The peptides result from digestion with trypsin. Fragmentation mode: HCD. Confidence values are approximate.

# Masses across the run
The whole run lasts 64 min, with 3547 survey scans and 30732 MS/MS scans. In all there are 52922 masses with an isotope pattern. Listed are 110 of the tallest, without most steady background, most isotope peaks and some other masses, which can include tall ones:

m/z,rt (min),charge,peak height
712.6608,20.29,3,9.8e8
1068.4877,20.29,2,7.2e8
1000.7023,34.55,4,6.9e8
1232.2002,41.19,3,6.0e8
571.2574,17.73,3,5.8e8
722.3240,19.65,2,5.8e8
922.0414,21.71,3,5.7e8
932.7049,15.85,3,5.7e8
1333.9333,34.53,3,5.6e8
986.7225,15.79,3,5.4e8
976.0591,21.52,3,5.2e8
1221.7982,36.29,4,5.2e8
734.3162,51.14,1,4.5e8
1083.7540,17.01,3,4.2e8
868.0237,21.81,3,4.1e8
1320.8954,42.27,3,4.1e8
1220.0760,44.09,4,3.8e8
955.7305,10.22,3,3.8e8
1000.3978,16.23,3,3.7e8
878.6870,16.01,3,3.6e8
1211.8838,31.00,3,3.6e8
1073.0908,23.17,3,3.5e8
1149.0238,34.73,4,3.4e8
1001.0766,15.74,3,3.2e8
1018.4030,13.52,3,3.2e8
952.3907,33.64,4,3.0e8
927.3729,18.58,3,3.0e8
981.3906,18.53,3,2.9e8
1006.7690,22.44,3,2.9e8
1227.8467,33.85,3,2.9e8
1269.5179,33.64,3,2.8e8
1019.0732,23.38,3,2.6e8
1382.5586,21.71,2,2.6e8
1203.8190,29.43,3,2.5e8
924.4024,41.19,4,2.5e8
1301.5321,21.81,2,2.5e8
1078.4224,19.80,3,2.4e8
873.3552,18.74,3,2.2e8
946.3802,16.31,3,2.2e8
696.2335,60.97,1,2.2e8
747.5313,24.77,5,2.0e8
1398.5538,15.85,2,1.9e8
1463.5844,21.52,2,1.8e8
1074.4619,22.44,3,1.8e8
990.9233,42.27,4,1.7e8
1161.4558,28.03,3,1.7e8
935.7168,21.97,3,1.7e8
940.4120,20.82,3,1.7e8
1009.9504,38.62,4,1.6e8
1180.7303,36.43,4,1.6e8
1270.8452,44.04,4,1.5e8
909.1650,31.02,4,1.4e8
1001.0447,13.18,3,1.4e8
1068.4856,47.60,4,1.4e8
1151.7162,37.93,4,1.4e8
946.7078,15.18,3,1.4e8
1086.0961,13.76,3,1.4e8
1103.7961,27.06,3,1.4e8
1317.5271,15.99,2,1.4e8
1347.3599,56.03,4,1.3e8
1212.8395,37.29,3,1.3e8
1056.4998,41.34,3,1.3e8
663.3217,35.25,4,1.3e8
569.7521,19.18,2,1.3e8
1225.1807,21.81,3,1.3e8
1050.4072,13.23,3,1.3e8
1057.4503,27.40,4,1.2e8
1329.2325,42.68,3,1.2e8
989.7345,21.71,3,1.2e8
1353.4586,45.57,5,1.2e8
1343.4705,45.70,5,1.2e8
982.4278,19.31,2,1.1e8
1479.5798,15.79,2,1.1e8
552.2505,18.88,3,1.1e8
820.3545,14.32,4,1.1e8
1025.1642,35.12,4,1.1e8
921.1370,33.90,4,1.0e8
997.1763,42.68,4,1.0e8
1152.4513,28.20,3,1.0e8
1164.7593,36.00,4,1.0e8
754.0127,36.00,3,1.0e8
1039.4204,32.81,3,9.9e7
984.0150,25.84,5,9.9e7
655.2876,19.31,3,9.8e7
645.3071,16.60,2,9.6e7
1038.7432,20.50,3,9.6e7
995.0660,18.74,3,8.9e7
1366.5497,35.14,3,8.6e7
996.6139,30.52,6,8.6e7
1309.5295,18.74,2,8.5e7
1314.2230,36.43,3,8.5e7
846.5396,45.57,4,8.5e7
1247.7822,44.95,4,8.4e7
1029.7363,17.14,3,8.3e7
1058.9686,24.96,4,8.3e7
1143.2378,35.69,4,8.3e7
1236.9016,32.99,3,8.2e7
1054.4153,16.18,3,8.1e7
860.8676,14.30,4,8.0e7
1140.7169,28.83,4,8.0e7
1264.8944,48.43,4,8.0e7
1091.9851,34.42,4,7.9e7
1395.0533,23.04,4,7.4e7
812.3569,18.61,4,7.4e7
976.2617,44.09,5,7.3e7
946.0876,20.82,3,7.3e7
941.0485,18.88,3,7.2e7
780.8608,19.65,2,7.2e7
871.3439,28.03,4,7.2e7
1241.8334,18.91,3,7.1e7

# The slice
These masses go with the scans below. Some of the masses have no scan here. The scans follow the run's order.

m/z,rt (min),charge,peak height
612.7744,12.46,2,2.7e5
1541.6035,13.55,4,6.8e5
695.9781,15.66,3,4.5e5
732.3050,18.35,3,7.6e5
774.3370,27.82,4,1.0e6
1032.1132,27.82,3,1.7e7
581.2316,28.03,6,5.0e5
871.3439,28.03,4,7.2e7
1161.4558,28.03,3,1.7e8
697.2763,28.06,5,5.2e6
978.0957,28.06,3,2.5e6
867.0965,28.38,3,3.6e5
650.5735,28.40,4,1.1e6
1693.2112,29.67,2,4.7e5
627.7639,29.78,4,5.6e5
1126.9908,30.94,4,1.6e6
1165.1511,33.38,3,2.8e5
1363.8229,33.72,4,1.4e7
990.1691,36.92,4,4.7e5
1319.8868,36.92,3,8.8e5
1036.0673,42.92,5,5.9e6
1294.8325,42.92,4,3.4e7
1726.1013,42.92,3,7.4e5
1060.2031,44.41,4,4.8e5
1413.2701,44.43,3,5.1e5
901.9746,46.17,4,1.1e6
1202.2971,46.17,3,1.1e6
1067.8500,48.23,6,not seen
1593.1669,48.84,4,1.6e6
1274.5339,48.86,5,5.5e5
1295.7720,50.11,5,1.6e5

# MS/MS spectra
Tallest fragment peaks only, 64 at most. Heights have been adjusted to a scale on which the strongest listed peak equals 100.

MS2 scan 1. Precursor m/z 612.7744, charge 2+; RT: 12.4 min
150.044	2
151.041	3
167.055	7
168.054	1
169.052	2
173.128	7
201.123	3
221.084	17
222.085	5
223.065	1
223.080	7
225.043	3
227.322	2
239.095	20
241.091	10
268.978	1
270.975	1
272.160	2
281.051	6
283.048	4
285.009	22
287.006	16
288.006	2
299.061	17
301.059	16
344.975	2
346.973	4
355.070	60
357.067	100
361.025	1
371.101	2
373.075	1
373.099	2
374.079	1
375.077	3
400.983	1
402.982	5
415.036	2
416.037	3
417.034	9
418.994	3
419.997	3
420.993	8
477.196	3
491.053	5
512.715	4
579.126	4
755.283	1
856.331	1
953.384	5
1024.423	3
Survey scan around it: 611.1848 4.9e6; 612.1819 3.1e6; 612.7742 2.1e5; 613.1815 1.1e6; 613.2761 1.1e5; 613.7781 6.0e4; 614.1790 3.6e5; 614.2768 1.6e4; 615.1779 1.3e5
Proposed sequence: AVTESSEQDMK
Confidence: 0.60
Peak labels: 953.38: y8, 477.20: y8(2+), 272.16: b3

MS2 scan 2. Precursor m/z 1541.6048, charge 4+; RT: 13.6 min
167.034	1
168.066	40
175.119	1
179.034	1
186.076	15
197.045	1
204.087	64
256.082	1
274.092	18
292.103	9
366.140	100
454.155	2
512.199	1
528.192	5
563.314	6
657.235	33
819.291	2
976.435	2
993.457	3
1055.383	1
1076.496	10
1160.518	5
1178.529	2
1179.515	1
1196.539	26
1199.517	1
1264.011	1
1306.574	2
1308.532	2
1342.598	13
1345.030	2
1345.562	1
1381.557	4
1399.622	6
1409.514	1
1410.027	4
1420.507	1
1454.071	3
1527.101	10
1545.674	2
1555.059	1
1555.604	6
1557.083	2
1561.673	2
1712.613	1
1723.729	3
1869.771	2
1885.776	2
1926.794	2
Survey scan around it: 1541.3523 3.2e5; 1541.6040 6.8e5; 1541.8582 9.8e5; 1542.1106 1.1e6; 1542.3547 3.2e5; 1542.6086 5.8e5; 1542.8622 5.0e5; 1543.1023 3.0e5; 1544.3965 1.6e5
Proposed sequence: unknown

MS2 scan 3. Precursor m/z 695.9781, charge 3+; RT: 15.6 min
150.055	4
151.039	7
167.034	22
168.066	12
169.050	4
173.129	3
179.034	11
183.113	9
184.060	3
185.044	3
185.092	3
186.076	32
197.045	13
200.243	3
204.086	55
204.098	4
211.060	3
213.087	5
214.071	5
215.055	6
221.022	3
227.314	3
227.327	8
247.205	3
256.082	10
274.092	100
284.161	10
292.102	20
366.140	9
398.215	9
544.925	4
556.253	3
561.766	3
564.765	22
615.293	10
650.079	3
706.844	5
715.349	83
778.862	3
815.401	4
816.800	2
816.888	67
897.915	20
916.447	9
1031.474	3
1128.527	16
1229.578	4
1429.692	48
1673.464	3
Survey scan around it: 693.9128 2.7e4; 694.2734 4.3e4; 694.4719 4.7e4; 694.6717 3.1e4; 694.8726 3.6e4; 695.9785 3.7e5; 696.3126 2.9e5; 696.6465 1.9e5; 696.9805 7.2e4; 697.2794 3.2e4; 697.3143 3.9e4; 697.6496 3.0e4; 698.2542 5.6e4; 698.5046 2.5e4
Proposed sequence: VTTPDTSTTQHNK, carrying O-linked sugar of composition HexNAc1Hex1NeuAc1 (+656.228 Da) at an undetermined site
Confidence: 0.90
Peak labels: 398.22: y3, 815.40: y7, 916.45: y8, 1031.47: y9, 1128.53: y10, 564.77: y10(2+), 1229.58: y11, 615.29: b6, 556.25: y10-NH3(2+), 183.11: b2-H2O, 284.16: b3-H2O, 173.13: a2, 168.07: HexNAc-2H2O oxonium, 186.08: HexNAc-H2O oxonium, 204.09: HexNAc oxonium, 274.09: NeuAc-H2O oxonium, 292.10: NeuAc oxonium, 366.14: HexHexNAc oxonium, 544.93: Y1(3+), 715.35: Y0(2+), 816.89: Y1(2+), 1429.69: Y0, 185.09: PD-CO internal, 213.09: PD internal

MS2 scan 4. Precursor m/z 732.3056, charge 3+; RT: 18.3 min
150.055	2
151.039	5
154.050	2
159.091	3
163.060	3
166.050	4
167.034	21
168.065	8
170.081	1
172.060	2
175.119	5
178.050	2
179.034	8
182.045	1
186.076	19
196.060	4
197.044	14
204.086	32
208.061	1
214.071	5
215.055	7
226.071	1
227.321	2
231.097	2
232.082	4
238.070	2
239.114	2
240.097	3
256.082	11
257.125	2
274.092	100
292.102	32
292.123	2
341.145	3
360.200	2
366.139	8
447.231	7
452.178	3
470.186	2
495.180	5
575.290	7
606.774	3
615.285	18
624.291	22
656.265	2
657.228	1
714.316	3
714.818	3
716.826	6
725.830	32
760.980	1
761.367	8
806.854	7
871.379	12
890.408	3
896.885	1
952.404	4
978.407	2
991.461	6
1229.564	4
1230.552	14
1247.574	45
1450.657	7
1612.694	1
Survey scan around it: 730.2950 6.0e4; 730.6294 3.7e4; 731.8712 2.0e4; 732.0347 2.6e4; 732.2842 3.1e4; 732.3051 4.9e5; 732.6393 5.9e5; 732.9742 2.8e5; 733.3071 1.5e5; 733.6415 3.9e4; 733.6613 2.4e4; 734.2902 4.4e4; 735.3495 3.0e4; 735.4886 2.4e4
Proposed sequence: QQTEWQSGQR with O-linked sugar of composition HexNAc1Hex1NeuAc2 (+947.323 Da) (unlocalised)
Confidence: 0.90
Peak labels: 175.12: y1, 360.20: y3, 447.23: y4, 575.29: y5, 761.37: y6, 890.41: y7, 991.46: y8, 257.13: b2, 239.11: b2-H2O, 240.10: b2-NH3, 341.15: b3-NH3, 470.19: b4-NH3, 656.27: b5-NH3, 168.07: HexNAc-2H2O oxonium, 186.08: HexNAc-H2O oxonium, 204.09: HexNAc oxonium, 274.09: NeuAc-H2O oxonium, 292.10: NeuAc oxonium, 366.14: HexHexNAc oxonium, 624.29: Y0(2+), 657.23: HexHexNAcNeuAc oxonium, 725.83: Y1(2+), 1247.57: Y0, 1450.66: Y1, 231.10: TE internal, 159.09: imm(W)

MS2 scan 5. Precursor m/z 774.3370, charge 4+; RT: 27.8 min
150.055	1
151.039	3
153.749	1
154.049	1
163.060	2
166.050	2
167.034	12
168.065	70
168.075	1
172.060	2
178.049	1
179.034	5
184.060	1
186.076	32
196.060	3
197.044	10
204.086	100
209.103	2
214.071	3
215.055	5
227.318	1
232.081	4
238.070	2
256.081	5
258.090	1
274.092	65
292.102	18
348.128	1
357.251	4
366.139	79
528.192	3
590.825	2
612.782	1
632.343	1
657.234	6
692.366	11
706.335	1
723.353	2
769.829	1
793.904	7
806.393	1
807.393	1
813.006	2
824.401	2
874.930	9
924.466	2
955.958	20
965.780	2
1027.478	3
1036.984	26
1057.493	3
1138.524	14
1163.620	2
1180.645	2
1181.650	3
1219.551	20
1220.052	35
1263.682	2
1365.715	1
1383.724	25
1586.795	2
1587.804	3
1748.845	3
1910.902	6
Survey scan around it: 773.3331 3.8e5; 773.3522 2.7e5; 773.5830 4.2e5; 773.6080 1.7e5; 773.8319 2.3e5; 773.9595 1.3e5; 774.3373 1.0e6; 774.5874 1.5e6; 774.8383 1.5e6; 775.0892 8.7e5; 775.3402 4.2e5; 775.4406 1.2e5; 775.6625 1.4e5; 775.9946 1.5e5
Proposed sequence: HAN(+1913.68)WTLTPLK
Confidence: 0.90
Peak labels: 357.25: y3, 209.10: b2, 723.35: b6, 824.40: b7, 706.34: b6-NH3, 806.39: b7-H2O, 807.39: b7-NH3, 168.07: HexNAc-2H2O oxonium, 186.08: HexNAc-H2O oxonium, 204.09: HexNAc oxonium, 274.09: NeuAc-H2O oxonium, 292.10: NeuAc oxonium, 366.14: HexHexNAc oxonium, 528.19: Hex2HexNAc oxonium, 590.83: Y0(2+), 657.23: HexHexNAcNeuAc oxonium, 692.37: Y1(2+), 793.90: Y2(2+), 874.93: Y3(2+), 955.96: Y4(2+), 1036.98: Y5(2+), 1180.65: Y0, 1383.72: Y1, 1586.80: Y2, 1748.85: Y3, 1910.90: Y4, 1181.65: Y0+i, 1587.80: Y2+i

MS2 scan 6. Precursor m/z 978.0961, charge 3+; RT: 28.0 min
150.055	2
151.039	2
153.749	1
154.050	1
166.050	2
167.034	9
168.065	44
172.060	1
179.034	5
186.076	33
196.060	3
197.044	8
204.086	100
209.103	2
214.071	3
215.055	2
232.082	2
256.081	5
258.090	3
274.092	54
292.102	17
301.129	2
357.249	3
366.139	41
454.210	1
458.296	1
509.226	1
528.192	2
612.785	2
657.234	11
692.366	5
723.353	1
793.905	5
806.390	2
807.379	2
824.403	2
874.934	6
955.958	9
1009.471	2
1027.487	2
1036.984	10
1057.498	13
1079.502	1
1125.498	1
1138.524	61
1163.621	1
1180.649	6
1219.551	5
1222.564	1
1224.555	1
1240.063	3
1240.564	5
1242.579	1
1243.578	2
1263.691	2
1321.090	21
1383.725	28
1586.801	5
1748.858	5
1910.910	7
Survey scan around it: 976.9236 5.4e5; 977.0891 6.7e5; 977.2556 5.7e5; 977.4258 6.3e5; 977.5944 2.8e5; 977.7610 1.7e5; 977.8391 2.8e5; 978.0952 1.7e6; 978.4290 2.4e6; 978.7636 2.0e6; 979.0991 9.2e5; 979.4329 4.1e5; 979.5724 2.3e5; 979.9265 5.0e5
Proposed sequence: HAN(+1751.62)WTLTPLK
Confidence: 0.90
Peak labels: 357.25: y3, 458.30: y4, 209.10: b2, 509.23: b4, 723.35: b6, 824.40: b7, 806.39: b7-H2O, 807.38: b7-NH3, 168.07: HexNAc-2H2O oxonium, 186.08: HexNAc-H2O oxonium, 204.09: HexNAc oxonium, 274.09: NeuAc-H2O oxonium, 292.10: NeuAc oxonium, 366.14: HexHexNAc oxonium, 528.19: Hex2HexNAc oxonium, 657.23: HexHexNAcNeuAc oxonium, 692.37: Y1(2+), 793.91: Y2(2+), 874.93: Y3(2+), 955.96: Y4(2+), 1036.98: Y5(2+), 1180.65: Y0, 1383.73: Y1, 1586.80: Y2, 1748.86: Y3, 1910.91: Y4, 301.13: NW internal

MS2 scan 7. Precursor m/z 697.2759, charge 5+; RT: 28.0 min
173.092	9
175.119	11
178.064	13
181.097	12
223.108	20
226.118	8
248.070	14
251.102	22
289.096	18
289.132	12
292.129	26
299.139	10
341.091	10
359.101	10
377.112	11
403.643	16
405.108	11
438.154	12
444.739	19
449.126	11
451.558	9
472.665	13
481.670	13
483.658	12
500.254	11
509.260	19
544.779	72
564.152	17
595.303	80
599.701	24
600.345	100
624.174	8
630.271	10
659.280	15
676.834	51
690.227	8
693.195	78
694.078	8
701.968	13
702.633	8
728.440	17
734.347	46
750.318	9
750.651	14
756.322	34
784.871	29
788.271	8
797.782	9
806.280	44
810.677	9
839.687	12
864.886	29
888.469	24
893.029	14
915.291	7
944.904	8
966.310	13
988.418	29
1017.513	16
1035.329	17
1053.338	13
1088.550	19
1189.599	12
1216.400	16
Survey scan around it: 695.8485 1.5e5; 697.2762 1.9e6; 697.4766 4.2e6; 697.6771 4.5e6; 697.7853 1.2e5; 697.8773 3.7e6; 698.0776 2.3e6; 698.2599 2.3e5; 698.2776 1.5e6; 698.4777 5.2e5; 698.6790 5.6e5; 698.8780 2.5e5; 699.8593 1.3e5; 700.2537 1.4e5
Proposed sequence: C(+57.02)QC(+57.02)DELC(+57.02)SYYQSC(+57.02)C(+57.02)TDYTAEC(+57.02)KPQVTR
Confidence: 0.99
Peak labels: 175.12: y1, 600.35: y5, 728.44: y6, 888.47: y7, 444.74: y7(2+), 1017.51: y8, 509.26: y8(2+), 1088.55: y9, 544.78: y9(2+), 1189.60: y10, 595.30: y10(2+), 676.83: y11(2+), 451.56: y11(3+), 734.35: y12(2+), 784.87: y13(2+), 864.89: y14(2+), 944.90: y15(2+), 630.27: y15(3+), 988.42: y16(2+), 659.28: y16(3+), 701.97: y17(3+), 756.32: y18(3+), 810.68: y19(3+), 839.69: y20(3+), 893.03: y21(3+), 289.10: b2, 449.13: b3, 564.15: b4, 693.20: b5, 806.28: b6, 966.31: b7, 1053.34: b8, 1216.40: b9, 500.25: y8-H2O(2+), 788.27: b6-H2O, 1035.33: b8-H2O, 173.09: TA internal, 223.11: SY-CO internal, 226.12: PQ internal, 248.07: C(+57.02)S internal, 251.10: SY internal, 289.13: C(+57.02)K internal, 292.13: YQ internal, 359.10: C(+57.02)TD-H2O internal, 377.11: C(+57.02)TD internal, 405.11: C(+57.02)DE internal

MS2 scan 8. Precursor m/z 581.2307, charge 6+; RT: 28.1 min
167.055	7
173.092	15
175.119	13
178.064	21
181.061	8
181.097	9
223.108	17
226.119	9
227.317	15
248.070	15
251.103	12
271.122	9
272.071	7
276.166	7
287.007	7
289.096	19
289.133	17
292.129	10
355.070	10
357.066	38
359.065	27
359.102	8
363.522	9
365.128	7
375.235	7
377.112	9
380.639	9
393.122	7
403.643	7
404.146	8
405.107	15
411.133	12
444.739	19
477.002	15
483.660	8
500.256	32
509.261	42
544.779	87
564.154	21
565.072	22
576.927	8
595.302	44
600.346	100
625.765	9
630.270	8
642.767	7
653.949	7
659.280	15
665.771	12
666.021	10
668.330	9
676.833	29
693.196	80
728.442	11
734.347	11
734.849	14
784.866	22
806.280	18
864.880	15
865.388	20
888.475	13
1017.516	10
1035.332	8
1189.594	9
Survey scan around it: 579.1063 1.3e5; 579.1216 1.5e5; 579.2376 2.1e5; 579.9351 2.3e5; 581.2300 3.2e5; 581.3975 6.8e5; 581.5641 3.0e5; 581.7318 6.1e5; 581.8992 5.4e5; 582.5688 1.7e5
The same neutral mass as scan 7, at another charge and at about the same time. The peaks in common include that scan's y10, y10(2+), y11(2+), y12(2+), y13(2+), y14(2+), y15(3+) and y16(3+).
Proposed sequence: C(+57.02)QC(+57.02)DELC(+57.02)SYYQSC(+57.02)C(+57.02)TDYTAEC(+57.02)KPQVTR
Confidence: 0.99
Peak labels: 175.12: y1, 276.17: y2, 375.24: y3, 600.35: y5, 728.44: y6, 888.48: y7, 444.74: y7(2+), 1017.52: y8, 509.26: y8(2+), 544.78: y9(2+), 363.52: y9(3+), 1189.59: y10, 595.30: y10(2+), 676.83: y11(2+), 734.35: y12(2+), 784.87: y13(2+), 864.88: y14(2+), 576.93: y14(3+), 630.27: y15(3+), 659.28: y16(3+), 289.10: b2, 564.15: b4, 693.20: b5, 806.28: b6, 500.26: y8-H2O(2+), 272.07: b2-NH3, 1035.33: b8-H2O, 173.09: TA internal, 223.11: SY-CO internal, 226.12: PQ internal, 248.07: C(+57.02)S internal, 251.10: SY internal, 289.13: C(+57.02)K internal, 292.13: YQ internal, 359.10: C(+57.02)TD-H2O internal, 377.11: C(+57.02)TD internal, 393.12: C(+57.02)SY-H2O internal, 405.11: C(+57.02)DE internal, 411.13: C(+57.02)SY internal, 734.85: y12(2+)+i, 865.39: y14(2+)+i

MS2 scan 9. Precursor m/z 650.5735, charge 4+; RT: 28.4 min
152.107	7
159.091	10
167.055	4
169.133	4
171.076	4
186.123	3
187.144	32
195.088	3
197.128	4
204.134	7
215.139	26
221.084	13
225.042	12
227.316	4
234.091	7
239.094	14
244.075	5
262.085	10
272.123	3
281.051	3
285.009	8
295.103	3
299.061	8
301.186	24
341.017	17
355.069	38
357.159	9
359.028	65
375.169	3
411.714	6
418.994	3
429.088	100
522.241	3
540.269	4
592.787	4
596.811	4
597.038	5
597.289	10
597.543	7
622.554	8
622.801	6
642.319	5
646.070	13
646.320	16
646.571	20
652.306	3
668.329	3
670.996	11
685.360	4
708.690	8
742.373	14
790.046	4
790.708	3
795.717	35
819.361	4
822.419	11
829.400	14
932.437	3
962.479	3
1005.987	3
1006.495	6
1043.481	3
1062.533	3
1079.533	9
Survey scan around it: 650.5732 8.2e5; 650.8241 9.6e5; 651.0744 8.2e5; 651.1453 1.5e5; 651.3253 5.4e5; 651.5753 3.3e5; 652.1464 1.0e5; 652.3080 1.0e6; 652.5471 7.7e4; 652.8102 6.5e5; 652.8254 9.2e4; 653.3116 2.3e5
Proposed sequence: LTC(+57.02)TLSSGHSSYIIAWHQQQPGK
Confidence: 0.99
Peak labels: 204.13: y2, 301.19: y3, 685.36: y6, 822.42: y7, 411.71: y7(2+), 1079.53: y9, 540.27: y9(2+), 596.81: y10(2+), 962.48: y17(2+), 1005.99: y18(2+), 671.00: y18(3+), 1062.53: y19(2+), 708.69: y19(3+), 742.37: y20(3+), 795.72: y21(3+), 597.04: y21(4+), 829.40: y22(3+), 215.14: b2, 375.17: b3, 186.12: y2-H2O, 668.33: y6-NH3, 197.13: b2-H2O, 357.16: b3-H2O, 187.14: a2, 646.07: prec-H2O(4+), 646.32: prec-NH3(4+), 522.24: HQQQ internal, 159.09: imm(W), 597.29: y21(4+)+i, 597.54: y21(4+)+2i, 646.57: prec-NH3(4+)+i, 1006.50: y18(2+)+i

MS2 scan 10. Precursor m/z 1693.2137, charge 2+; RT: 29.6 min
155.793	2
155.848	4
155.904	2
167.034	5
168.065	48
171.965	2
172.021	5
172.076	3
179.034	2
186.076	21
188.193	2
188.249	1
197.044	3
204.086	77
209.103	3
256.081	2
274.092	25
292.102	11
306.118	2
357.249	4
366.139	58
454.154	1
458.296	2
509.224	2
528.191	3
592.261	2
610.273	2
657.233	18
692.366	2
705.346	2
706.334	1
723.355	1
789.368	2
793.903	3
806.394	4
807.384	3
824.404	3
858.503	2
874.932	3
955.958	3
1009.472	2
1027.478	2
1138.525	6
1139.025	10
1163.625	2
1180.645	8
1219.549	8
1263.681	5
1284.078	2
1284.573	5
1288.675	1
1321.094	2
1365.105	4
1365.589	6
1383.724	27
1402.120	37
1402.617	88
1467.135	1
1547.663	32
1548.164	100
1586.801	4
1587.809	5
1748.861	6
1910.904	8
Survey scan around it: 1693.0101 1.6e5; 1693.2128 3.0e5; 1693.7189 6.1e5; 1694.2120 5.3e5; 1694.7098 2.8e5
Proposed sequence: HAN(+2204.77)WTLTPLK
Confidence: 0.90
Peak labels: 357.25: y3, 458.30: y4, 858.50: y7, 209.10: b2, 509.22: b4, 610.27: b5, 723.36: b6, 824.40: b7, 306.12: b3-NH3, 592.26: b5-H2O, 705.35: b6-H2O, 706.33: b6-NH3, 806.39: b7-H2O, 807.38: b7-NH3, 168.07: HexNAc-2H2O oxonium, 186.08: HexNAc-H2O oxonium, 204.09: HexNAc oxonium, 274.09: NeuAc-H2O oxonium, 292.10: NeuAc oxonium, 366.14: HexHexNAc oxonium, 528.19: Hex2HexNAc oxonium, 657.23: HexHexNAcNeuAc oxonium, 692.37: Y1(2+), 793.90: Y2(2+), 874.93: Y3(2+), 955.96: Y4(2+), 1180.65: Y0, 1383.72: Y1, 1586.80: Y2, 1748.86: Y3, 1910.90: Y4, 1587.81: Y2+i

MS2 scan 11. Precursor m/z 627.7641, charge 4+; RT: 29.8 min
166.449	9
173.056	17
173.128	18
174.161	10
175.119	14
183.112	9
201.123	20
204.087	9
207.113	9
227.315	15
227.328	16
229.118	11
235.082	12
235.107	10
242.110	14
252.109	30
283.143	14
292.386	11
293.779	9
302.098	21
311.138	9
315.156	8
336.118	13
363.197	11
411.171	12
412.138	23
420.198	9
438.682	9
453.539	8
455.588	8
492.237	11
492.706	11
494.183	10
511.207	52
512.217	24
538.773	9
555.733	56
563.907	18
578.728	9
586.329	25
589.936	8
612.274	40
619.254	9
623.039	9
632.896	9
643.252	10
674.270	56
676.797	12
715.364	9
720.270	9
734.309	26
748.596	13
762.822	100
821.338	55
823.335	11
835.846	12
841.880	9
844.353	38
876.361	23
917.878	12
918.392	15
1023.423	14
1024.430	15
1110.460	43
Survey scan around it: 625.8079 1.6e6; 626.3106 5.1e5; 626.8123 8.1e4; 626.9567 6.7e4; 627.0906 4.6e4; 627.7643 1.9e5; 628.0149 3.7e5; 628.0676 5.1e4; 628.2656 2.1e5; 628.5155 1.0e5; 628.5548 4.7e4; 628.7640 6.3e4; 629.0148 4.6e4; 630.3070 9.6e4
Proposed sequence: NHC(+57.02)VYFYGDEISFSC(+57.02)HETSR
Confidence: 0.99
Peak labels: 175.12: y1, 363.20: y3, 492.24: y4, 315.16: y5(2+), 876.36: y7, 438.68: y7(2+), 1023.42: y8, 512.22: y8(2+), 1110.46: y9, 555.73: y9(2+), 612.27: y10(2+), 676.80: y11(2+), 734.31: y12(2+), 762.82: y13(2+), 844.35: y14(2+), 917.88: y15(2+), 252.11: b2, 412.14: b3, 511.21: b4, 674.27: b5, 821.34: b6, 411.17: b6(2+), 492.71: b7(2+), 578.73: b9(2+), 643.25: b10(2+), 835.85: y14-NH3(2+), 235.08: b2-NH3, 494.18: b4-NH3, 173.06: GD internal, 173.13: IS-CO internal, 183.11: IS-H2O internal, 201.12: IS internal, 207.11: SF-CO internal, 235.11: SF internal, 283.14: YF-CO internal, 302.10: GDE internal, 311.14: YF internal, 336.12: YGD internal, 1024.43: y8+i

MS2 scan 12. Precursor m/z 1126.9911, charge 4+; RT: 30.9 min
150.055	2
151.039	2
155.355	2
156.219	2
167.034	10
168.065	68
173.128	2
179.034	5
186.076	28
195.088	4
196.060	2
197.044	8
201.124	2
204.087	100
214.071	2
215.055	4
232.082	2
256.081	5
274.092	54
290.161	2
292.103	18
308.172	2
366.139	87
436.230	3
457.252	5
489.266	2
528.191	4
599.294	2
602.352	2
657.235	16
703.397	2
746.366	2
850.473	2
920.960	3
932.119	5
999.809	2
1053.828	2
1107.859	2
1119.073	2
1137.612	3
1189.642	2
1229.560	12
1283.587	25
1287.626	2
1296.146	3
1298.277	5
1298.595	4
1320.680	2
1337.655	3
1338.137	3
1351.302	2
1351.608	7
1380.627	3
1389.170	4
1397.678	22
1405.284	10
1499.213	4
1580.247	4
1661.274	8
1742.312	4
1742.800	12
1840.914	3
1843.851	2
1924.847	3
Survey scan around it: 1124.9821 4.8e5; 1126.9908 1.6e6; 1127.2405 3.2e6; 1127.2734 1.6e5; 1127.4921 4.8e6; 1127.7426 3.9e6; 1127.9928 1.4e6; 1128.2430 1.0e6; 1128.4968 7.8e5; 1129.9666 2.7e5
Proposed sequence: no reliable match

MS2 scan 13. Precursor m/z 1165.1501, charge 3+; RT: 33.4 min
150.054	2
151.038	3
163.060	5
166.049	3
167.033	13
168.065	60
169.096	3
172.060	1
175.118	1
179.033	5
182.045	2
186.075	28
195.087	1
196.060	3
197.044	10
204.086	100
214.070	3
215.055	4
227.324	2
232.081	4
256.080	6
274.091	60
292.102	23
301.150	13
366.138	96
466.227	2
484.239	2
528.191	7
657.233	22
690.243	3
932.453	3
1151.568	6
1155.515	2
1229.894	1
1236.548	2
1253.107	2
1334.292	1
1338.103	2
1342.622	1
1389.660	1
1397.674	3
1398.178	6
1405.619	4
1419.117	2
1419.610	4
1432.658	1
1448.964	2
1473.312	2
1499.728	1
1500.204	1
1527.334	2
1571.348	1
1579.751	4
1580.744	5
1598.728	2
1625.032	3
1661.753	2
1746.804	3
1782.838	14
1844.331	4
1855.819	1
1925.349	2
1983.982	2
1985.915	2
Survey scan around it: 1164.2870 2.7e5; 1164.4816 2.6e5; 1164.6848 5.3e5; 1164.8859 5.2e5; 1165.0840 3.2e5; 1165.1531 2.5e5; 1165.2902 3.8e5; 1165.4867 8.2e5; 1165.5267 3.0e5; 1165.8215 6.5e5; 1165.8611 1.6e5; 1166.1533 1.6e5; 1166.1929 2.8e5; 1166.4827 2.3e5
Proposed sequence: unassigned

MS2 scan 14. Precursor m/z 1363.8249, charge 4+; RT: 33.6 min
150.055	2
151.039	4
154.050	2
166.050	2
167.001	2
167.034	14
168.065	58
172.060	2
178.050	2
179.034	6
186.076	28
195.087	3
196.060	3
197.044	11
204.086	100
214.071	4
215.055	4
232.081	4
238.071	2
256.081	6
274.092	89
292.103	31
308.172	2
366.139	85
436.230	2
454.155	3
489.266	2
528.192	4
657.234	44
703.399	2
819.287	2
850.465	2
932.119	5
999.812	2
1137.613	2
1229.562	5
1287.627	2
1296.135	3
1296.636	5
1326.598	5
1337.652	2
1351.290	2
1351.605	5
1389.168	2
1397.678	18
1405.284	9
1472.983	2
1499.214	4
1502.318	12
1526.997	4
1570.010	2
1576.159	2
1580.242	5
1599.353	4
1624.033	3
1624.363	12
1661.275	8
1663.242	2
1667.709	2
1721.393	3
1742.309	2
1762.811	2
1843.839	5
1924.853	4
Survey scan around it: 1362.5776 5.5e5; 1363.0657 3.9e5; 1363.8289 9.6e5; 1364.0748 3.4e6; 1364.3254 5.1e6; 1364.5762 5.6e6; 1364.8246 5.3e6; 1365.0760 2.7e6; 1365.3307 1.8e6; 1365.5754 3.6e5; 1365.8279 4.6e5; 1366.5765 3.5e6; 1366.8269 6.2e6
Proposed sequence: none found

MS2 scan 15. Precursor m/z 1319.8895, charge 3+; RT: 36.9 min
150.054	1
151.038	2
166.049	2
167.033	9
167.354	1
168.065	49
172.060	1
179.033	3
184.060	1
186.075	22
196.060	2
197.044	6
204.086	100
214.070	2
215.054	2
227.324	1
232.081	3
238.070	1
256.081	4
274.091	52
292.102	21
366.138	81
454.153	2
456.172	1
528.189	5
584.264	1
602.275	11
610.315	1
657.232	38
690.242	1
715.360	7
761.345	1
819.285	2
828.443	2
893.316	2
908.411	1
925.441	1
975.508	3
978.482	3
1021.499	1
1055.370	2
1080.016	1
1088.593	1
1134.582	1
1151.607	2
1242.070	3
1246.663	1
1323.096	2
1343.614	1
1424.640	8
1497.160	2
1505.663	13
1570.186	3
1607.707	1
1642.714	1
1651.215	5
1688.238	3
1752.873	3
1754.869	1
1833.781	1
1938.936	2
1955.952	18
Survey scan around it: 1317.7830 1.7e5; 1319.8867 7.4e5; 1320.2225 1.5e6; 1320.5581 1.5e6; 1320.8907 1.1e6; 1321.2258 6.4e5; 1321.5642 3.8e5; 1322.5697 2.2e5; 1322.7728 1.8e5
Proposed sequence: YTGN(+2204.77)ASALFILPDQDK
Confidence: 0.90
Peak labels: 602.28: y5, 715.36: y6, 828.44: y7, 975.51: y8, 1088.59: y9, 1246.66: y11, 925.44: b9, 1151.61: b11, 584.26: y5-H2O, 761.35: b8-NH3, 908.41: b9-NH3, 1021.50: b10-NH3, 1134.58: b11-NH3, 168.07: HexNAc-2H2O oxonium, 186.08: HexNAc-H2O oxonium, 204.09: HexNAc oxonium, 274.09: NeuAc-H2O oxonium, 292.10: NeuAc oxonium, 366.14: HexHexNAc oxonium, 528.19: Hex2HexNAc oxonium, 657.23: HexHexNAcNeuAc oxonium, 978.48: Y1(2+), 1080.02: Y2(2+), 1242.07: Y4(2+), 1323.10: Y5(2+), 1752.87: Y0, 1955.95: Y1, 456.17: PDQD internal

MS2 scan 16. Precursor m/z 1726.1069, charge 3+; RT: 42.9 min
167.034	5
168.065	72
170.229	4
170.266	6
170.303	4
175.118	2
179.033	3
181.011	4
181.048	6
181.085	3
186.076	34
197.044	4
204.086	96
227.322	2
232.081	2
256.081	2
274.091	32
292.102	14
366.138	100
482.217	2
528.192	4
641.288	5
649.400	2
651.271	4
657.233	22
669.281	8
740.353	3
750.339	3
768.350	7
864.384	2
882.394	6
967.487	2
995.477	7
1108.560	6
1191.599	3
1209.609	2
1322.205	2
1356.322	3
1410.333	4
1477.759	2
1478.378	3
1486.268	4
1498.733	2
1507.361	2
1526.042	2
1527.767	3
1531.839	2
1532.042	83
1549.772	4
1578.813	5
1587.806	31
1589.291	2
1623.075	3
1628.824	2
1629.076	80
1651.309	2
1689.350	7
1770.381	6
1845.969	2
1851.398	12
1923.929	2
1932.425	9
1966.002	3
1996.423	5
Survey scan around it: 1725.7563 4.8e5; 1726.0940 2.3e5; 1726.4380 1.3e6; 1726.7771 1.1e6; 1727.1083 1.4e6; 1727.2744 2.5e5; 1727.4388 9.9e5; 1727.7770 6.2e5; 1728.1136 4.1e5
Proposed sequence: ESVTDHVNLITPLEKPLQN(+2204.77)FTLC(+57.02)FR
Confidence: 0.90
Peak labels: 175.12: y1, 482.22: y3, 669.28: b6, 768.35: b7, 882.39: b8, 995.48: b9, 1108.56: b10, 1209.61: b11, 1845.97: y15-H2O, 651.27: b6-H2O, 750.34: b7-H2O, 864.38: b8-H2O, 1191.60: b11-H2O, 641.29: a6, 740.35: a7, 967.49: a9, 168.07: HexNAc-2H2O oxonium, 186.08: HexNAc-H2O oxonium, 204.09: HexNAc oxonium, 274.09: NeuAc-H2O oxonium, 292.10: NeuAc oxonium, 366.14: HexHexNAc oxonium, 528.19: Hex2HexNAc oxonium, 657.23: HexHexNAcNeuAc oxonium, 1486.27: Y0(2+), 1587.81: Y1(2+), 1689.35: Y2(2+), 1770.38: Y3(2+), 1851.40: Y4(2+), 1932.43: Y5(2+)

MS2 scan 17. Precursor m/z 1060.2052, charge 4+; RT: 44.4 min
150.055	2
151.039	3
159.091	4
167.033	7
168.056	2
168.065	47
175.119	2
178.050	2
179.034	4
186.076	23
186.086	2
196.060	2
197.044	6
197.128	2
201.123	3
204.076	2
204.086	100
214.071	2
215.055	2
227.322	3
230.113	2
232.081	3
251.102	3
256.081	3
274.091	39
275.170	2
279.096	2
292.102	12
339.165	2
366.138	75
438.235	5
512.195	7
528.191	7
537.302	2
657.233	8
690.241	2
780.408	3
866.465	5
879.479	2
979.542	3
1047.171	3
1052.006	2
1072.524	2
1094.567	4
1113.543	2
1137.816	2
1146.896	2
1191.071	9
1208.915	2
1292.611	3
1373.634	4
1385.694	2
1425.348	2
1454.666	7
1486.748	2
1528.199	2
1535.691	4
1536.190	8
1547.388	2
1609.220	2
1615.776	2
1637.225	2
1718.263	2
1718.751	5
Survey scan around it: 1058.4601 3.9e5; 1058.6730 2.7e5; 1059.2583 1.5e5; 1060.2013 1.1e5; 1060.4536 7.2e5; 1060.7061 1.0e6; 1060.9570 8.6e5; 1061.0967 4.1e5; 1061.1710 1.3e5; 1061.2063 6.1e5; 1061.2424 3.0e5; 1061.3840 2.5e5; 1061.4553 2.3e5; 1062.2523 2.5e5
Proposed sequence: SLTFN(+2059.73)ETYQDISELVYGAK
Confidence: 0.90
Peak labels: 275.17: y3, 438.24: y4, 537.30: y5, 866.47: y8, 979.54: y9, 1094.57: y10, 1385.69: y12, 1486.75: y13, 1615.78: y14, 201.12: b2, 168.07: HexNAc-2H2O oxonium, 186.08: HexNAc-H2O oxonium, 204.09: HexNAc oxonium, 274.09: NeuAc-H2O oxonium, 292.10: NeuAc oxonium, 366.14: HexHexNAc oxonium, 512.20: HexHexNAcFuc oxonium, 528.19: Hex2HexNAc oxonium, 657.23: HexHexNAcNeuAc oxonium, 1191.07: Y1(2+), 1292.61: Y2(2+), 1373.63: Y3(2+), 1454.67: Y4(2+), 1535.69: Y5(2+), 1536.19: Y5(2+)+i

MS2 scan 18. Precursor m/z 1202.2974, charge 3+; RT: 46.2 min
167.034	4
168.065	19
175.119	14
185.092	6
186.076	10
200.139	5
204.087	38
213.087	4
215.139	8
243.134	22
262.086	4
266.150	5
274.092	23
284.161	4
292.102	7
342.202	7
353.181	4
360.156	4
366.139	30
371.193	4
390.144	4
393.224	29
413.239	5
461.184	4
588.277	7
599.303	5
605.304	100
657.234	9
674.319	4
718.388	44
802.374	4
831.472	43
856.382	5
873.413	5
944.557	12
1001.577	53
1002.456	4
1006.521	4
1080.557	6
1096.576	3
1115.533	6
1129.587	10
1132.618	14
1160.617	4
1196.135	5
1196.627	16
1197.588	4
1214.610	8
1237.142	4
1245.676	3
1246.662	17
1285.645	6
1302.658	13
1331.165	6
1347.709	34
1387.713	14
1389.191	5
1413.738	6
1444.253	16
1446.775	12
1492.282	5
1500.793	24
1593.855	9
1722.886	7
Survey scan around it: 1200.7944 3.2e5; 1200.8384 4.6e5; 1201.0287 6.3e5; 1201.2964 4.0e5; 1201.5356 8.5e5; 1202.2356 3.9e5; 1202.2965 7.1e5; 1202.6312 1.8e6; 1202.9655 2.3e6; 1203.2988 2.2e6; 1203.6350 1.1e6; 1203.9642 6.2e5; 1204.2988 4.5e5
Proposed sequence: LEVANM(+15.99)QAELVAKPSVSVEFVTNMGIIIPDFAR
Confidence: 0.99
Peak labels: 175.12: y1, 393.22: y3, 605.30: y5, 718.39: y6, 831.47: y7, 944.56: y8, 1001.58: y9, 1132.62: y10, 1246.66: y11, 1347.71: y12, 1446.78: y13, 1593.86: y14, 1722.89: y15, 1096.58: y20(2+), 1160.62: y21(2+), 1196.14: y22(2+), 1245.68: y23(2+), 243.13: b2, 342.20: b3, 413.24: b4, 674.32: b6, 802.37: b7, 873.41: b8, 1002.46: b9, 1115.53: b10, 1214.61: b11, 1285.65: b12, 1413.74: b13, 1006.52: b19(2+), 1129.59: b21(2+), 1237.14: b23(2+), 1302.66: b24(2+), 1331.17: b25(2+), 1387.71: b26(2+), 1444.25: b27(2+), 1500.79: b28(2+), 588.28: y5-NH3, 856.38: b8-NH3, 1197.59: b11-NH3, 1492.28: b28-NH3(2+), 215.14: a2, 1196.63: prec-NH3(3+), 185.09: PS internal, 200.14: AK internal, 213.09: PD internal, 262.09: NM(+15.99) internal, 266.15: PSV-H2O internal, 284.16: PSV internal, 360.16: PDF internal, 371.19: PSVS internal, 390.14: NM(+15.99)Q internal, 461.18: ANM(+15.99)Q internal, 599.30: PSVSVE internal

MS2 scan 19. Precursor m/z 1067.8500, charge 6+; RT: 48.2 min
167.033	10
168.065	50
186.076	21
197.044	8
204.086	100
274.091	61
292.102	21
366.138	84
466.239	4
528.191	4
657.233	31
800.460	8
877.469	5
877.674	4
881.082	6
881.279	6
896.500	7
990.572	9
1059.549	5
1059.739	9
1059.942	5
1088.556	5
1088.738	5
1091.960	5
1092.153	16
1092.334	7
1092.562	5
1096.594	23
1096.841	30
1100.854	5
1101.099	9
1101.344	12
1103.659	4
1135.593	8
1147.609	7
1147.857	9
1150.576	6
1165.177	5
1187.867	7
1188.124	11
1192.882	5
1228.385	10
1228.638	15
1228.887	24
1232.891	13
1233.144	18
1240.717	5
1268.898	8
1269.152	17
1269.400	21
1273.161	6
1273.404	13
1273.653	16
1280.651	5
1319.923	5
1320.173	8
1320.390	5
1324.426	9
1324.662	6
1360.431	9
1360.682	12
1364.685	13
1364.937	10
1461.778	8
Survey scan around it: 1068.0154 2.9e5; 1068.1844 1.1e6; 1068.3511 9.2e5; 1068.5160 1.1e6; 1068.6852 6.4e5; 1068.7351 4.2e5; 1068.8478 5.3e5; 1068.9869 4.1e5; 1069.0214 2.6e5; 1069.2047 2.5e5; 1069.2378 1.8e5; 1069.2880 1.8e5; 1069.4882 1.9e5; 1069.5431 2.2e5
Proposed sequence: no confident match

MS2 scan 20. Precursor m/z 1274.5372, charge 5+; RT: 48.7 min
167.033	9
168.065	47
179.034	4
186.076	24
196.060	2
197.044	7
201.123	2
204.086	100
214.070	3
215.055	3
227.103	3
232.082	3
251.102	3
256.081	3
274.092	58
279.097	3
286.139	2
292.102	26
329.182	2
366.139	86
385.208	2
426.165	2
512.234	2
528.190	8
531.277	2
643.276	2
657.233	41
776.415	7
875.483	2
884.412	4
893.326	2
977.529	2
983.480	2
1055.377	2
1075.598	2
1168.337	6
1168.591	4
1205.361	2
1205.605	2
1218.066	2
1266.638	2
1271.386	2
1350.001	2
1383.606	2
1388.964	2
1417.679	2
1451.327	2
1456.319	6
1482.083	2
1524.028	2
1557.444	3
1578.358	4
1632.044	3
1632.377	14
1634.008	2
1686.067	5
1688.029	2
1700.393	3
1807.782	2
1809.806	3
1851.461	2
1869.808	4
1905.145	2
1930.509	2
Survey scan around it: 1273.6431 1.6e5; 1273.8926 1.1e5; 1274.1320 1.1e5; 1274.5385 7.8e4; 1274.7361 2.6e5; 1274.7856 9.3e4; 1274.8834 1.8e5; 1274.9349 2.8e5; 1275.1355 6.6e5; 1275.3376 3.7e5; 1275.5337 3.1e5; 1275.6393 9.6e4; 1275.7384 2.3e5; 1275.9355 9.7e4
Proposed sequence: none found

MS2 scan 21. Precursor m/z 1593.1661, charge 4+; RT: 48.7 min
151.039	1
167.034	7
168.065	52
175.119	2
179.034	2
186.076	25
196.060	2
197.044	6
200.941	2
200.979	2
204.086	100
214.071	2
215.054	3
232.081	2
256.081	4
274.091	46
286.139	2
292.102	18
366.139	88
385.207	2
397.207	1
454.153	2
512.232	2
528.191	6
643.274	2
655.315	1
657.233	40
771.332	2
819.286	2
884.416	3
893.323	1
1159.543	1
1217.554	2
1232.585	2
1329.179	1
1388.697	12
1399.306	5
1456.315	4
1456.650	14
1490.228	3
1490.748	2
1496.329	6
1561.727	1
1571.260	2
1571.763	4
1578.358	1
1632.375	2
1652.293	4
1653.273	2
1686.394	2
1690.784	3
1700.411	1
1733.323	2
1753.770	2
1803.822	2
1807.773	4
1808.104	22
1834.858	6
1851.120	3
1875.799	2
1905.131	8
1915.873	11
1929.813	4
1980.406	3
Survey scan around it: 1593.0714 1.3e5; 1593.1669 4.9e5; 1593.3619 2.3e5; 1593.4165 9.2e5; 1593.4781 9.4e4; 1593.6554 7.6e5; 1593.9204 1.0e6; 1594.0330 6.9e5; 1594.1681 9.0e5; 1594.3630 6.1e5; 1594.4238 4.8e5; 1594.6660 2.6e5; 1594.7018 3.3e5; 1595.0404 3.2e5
Proposed sequence: unidentified

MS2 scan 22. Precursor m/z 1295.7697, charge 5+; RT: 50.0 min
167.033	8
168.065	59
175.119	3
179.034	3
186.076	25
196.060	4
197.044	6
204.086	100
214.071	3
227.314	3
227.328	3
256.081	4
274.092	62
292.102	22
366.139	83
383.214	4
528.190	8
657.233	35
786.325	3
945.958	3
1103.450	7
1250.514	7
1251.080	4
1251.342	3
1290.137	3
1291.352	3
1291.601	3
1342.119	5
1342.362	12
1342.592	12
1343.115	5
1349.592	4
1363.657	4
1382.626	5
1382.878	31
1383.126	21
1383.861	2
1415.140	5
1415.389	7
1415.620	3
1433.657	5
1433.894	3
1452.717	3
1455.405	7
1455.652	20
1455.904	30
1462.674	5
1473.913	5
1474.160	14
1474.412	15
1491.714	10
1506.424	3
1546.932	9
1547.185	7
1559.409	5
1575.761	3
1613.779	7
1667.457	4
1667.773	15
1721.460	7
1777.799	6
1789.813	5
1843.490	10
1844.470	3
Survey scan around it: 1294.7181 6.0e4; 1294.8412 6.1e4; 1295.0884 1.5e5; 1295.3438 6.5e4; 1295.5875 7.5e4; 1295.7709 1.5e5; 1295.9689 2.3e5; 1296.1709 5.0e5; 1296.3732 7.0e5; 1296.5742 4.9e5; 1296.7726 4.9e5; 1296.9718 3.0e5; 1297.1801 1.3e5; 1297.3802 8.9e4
Proposed sequence: FGHSAVLHN(+2204.77)STMYVFGGFNSLLLSDILVFTSEQC(+57.02)DAHR
Confidence: 0.90
Peak labels: 175.12: y1, 383.21: y3, 786.33: y6, 1103.45: y9, 1250.51: y10, 1349.59: y11, 1462.67: y12, 1575.76: y13, 1777.80: y15, 945.96: y16(2+), 1290.14: y23(2+), 1363.66: y24(2+), 1452.72: b27-NH3(2+), 168.07: HexNAc-2H2O oxonium, 186.08: HexNAc-H2O oxonium, 204.09: HexNAc oxonium, 274.09: NeuAc-H2O oxonium, 292.10: NeuAc oxonium, 366.14: HexHexNAc oxonium, 528.19: Hex2HexNAc oxonium, 657.23: HexHexNAcNeuAc oxonium, 1291.35: Y5(4+), 1491.71: Y1(3+), 1559.41: Y2(3+), 1667.46: Y4(3+), 1721.46: Y5(3+), 1291.60: Y5(4+)+i

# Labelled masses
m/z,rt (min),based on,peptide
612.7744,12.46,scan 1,AVTESSEQDMK (uncertain)
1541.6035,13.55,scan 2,unassigned
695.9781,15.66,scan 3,VTTPDTSTTQHNK + O-linked sugar of composition HexNAc1Hex1NeuAc1 (+656.228 Da) (site open)
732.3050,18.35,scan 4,QQTEWQSGQR with O-linked sugar of composition HexNAc1Hex1NeuAc2 (+947.323 Da) (unlocalised)
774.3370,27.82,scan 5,HAN(+1913.68)WTLTPLK
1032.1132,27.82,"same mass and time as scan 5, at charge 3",HAN(+1913.68)WTLTPLK
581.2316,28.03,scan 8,C(+57.02)QC(+57.02)DELC(+57.02)SYYQSC(+57.02)C(+57.02)TDYTAEC(+57.02)KPQVTR
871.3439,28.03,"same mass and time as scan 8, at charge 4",C(+57.02)QC(+57.02)DELC(+57.02)SYYQSC(+57.02)C(+57.02)TDYTAEC(+57.02)KPQVTR
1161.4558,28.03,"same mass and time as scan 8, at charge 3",C(+57.02)QC(+57.02)DELC(+57.02)SYYQSC(+57.02)C(+57.02)TDYTAEC(+57.02)KPQVTR
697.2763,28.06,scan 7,C(+57.02)QC(+57.02)DELC(+57.02)SYYQSC(+57.02)C(+57.02)TDYTAEC(+57.02)KPQVTR
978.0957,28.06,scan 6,HAN(+1751.62)WTLTPLK
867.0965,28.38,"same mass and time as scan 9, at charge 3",LTC(+57.02)TLSSGHSSYIIAWHQQQPGK
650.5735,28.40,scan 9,LTC(+57.02)TLSSGHSSYIIAWHQQQPGK
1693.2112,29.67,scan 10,HAN(+2204.77)WTLTPLK
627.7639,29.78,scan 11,NHC(+57.02)VYFYGDEISFSC(+57.02)HETSR
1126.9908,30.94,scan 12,unassigned
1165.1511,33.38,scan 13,unassigned
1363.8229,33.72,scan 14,unassigned
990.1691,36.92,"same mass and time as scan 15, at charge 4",YTGN(+2204.77)ASALFILPDQDK
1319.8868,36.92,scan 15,YTGN(+2204.77)ASALFILPDQDK
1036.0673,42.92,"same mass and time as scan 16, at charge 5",ESVTDHVNLITPLEKPLQN(+2204.77)FTLC(+57.02)FR
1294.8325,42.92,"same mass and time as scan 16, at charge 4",ESVTDHVNLITPLEKPLQN(+2204.77)FTLC(+57.02)FR
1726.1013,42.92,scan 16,ESVTDHVNLITPLEKPLQN(+2204.77)FTLC(+57.02)FR
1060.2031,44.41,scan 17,SLTFN(+2059.73)ETYQDISELVYGAK
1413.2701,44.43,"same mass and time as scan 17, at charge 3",SLTFN(+2059.73)ETYQDISELVYGAK
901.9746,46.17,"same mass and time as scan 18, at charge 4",LEVANM(+15.99)QAELVAKPSVSVEFVTNMGIIIPDFAR
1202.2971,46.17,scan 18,LEVANM(+15.99)QAELVAKPSVSVEFVTNMGIIIPDFAR
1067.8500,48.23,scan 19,unassigned
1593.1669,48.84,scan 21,unassigned
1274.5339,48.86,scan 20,unassigned
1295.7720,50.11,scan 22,FGHSAVLHN(+2204.77)STMYVFGGFNSLLLSDILVFTSEQC(+57.02)DAHR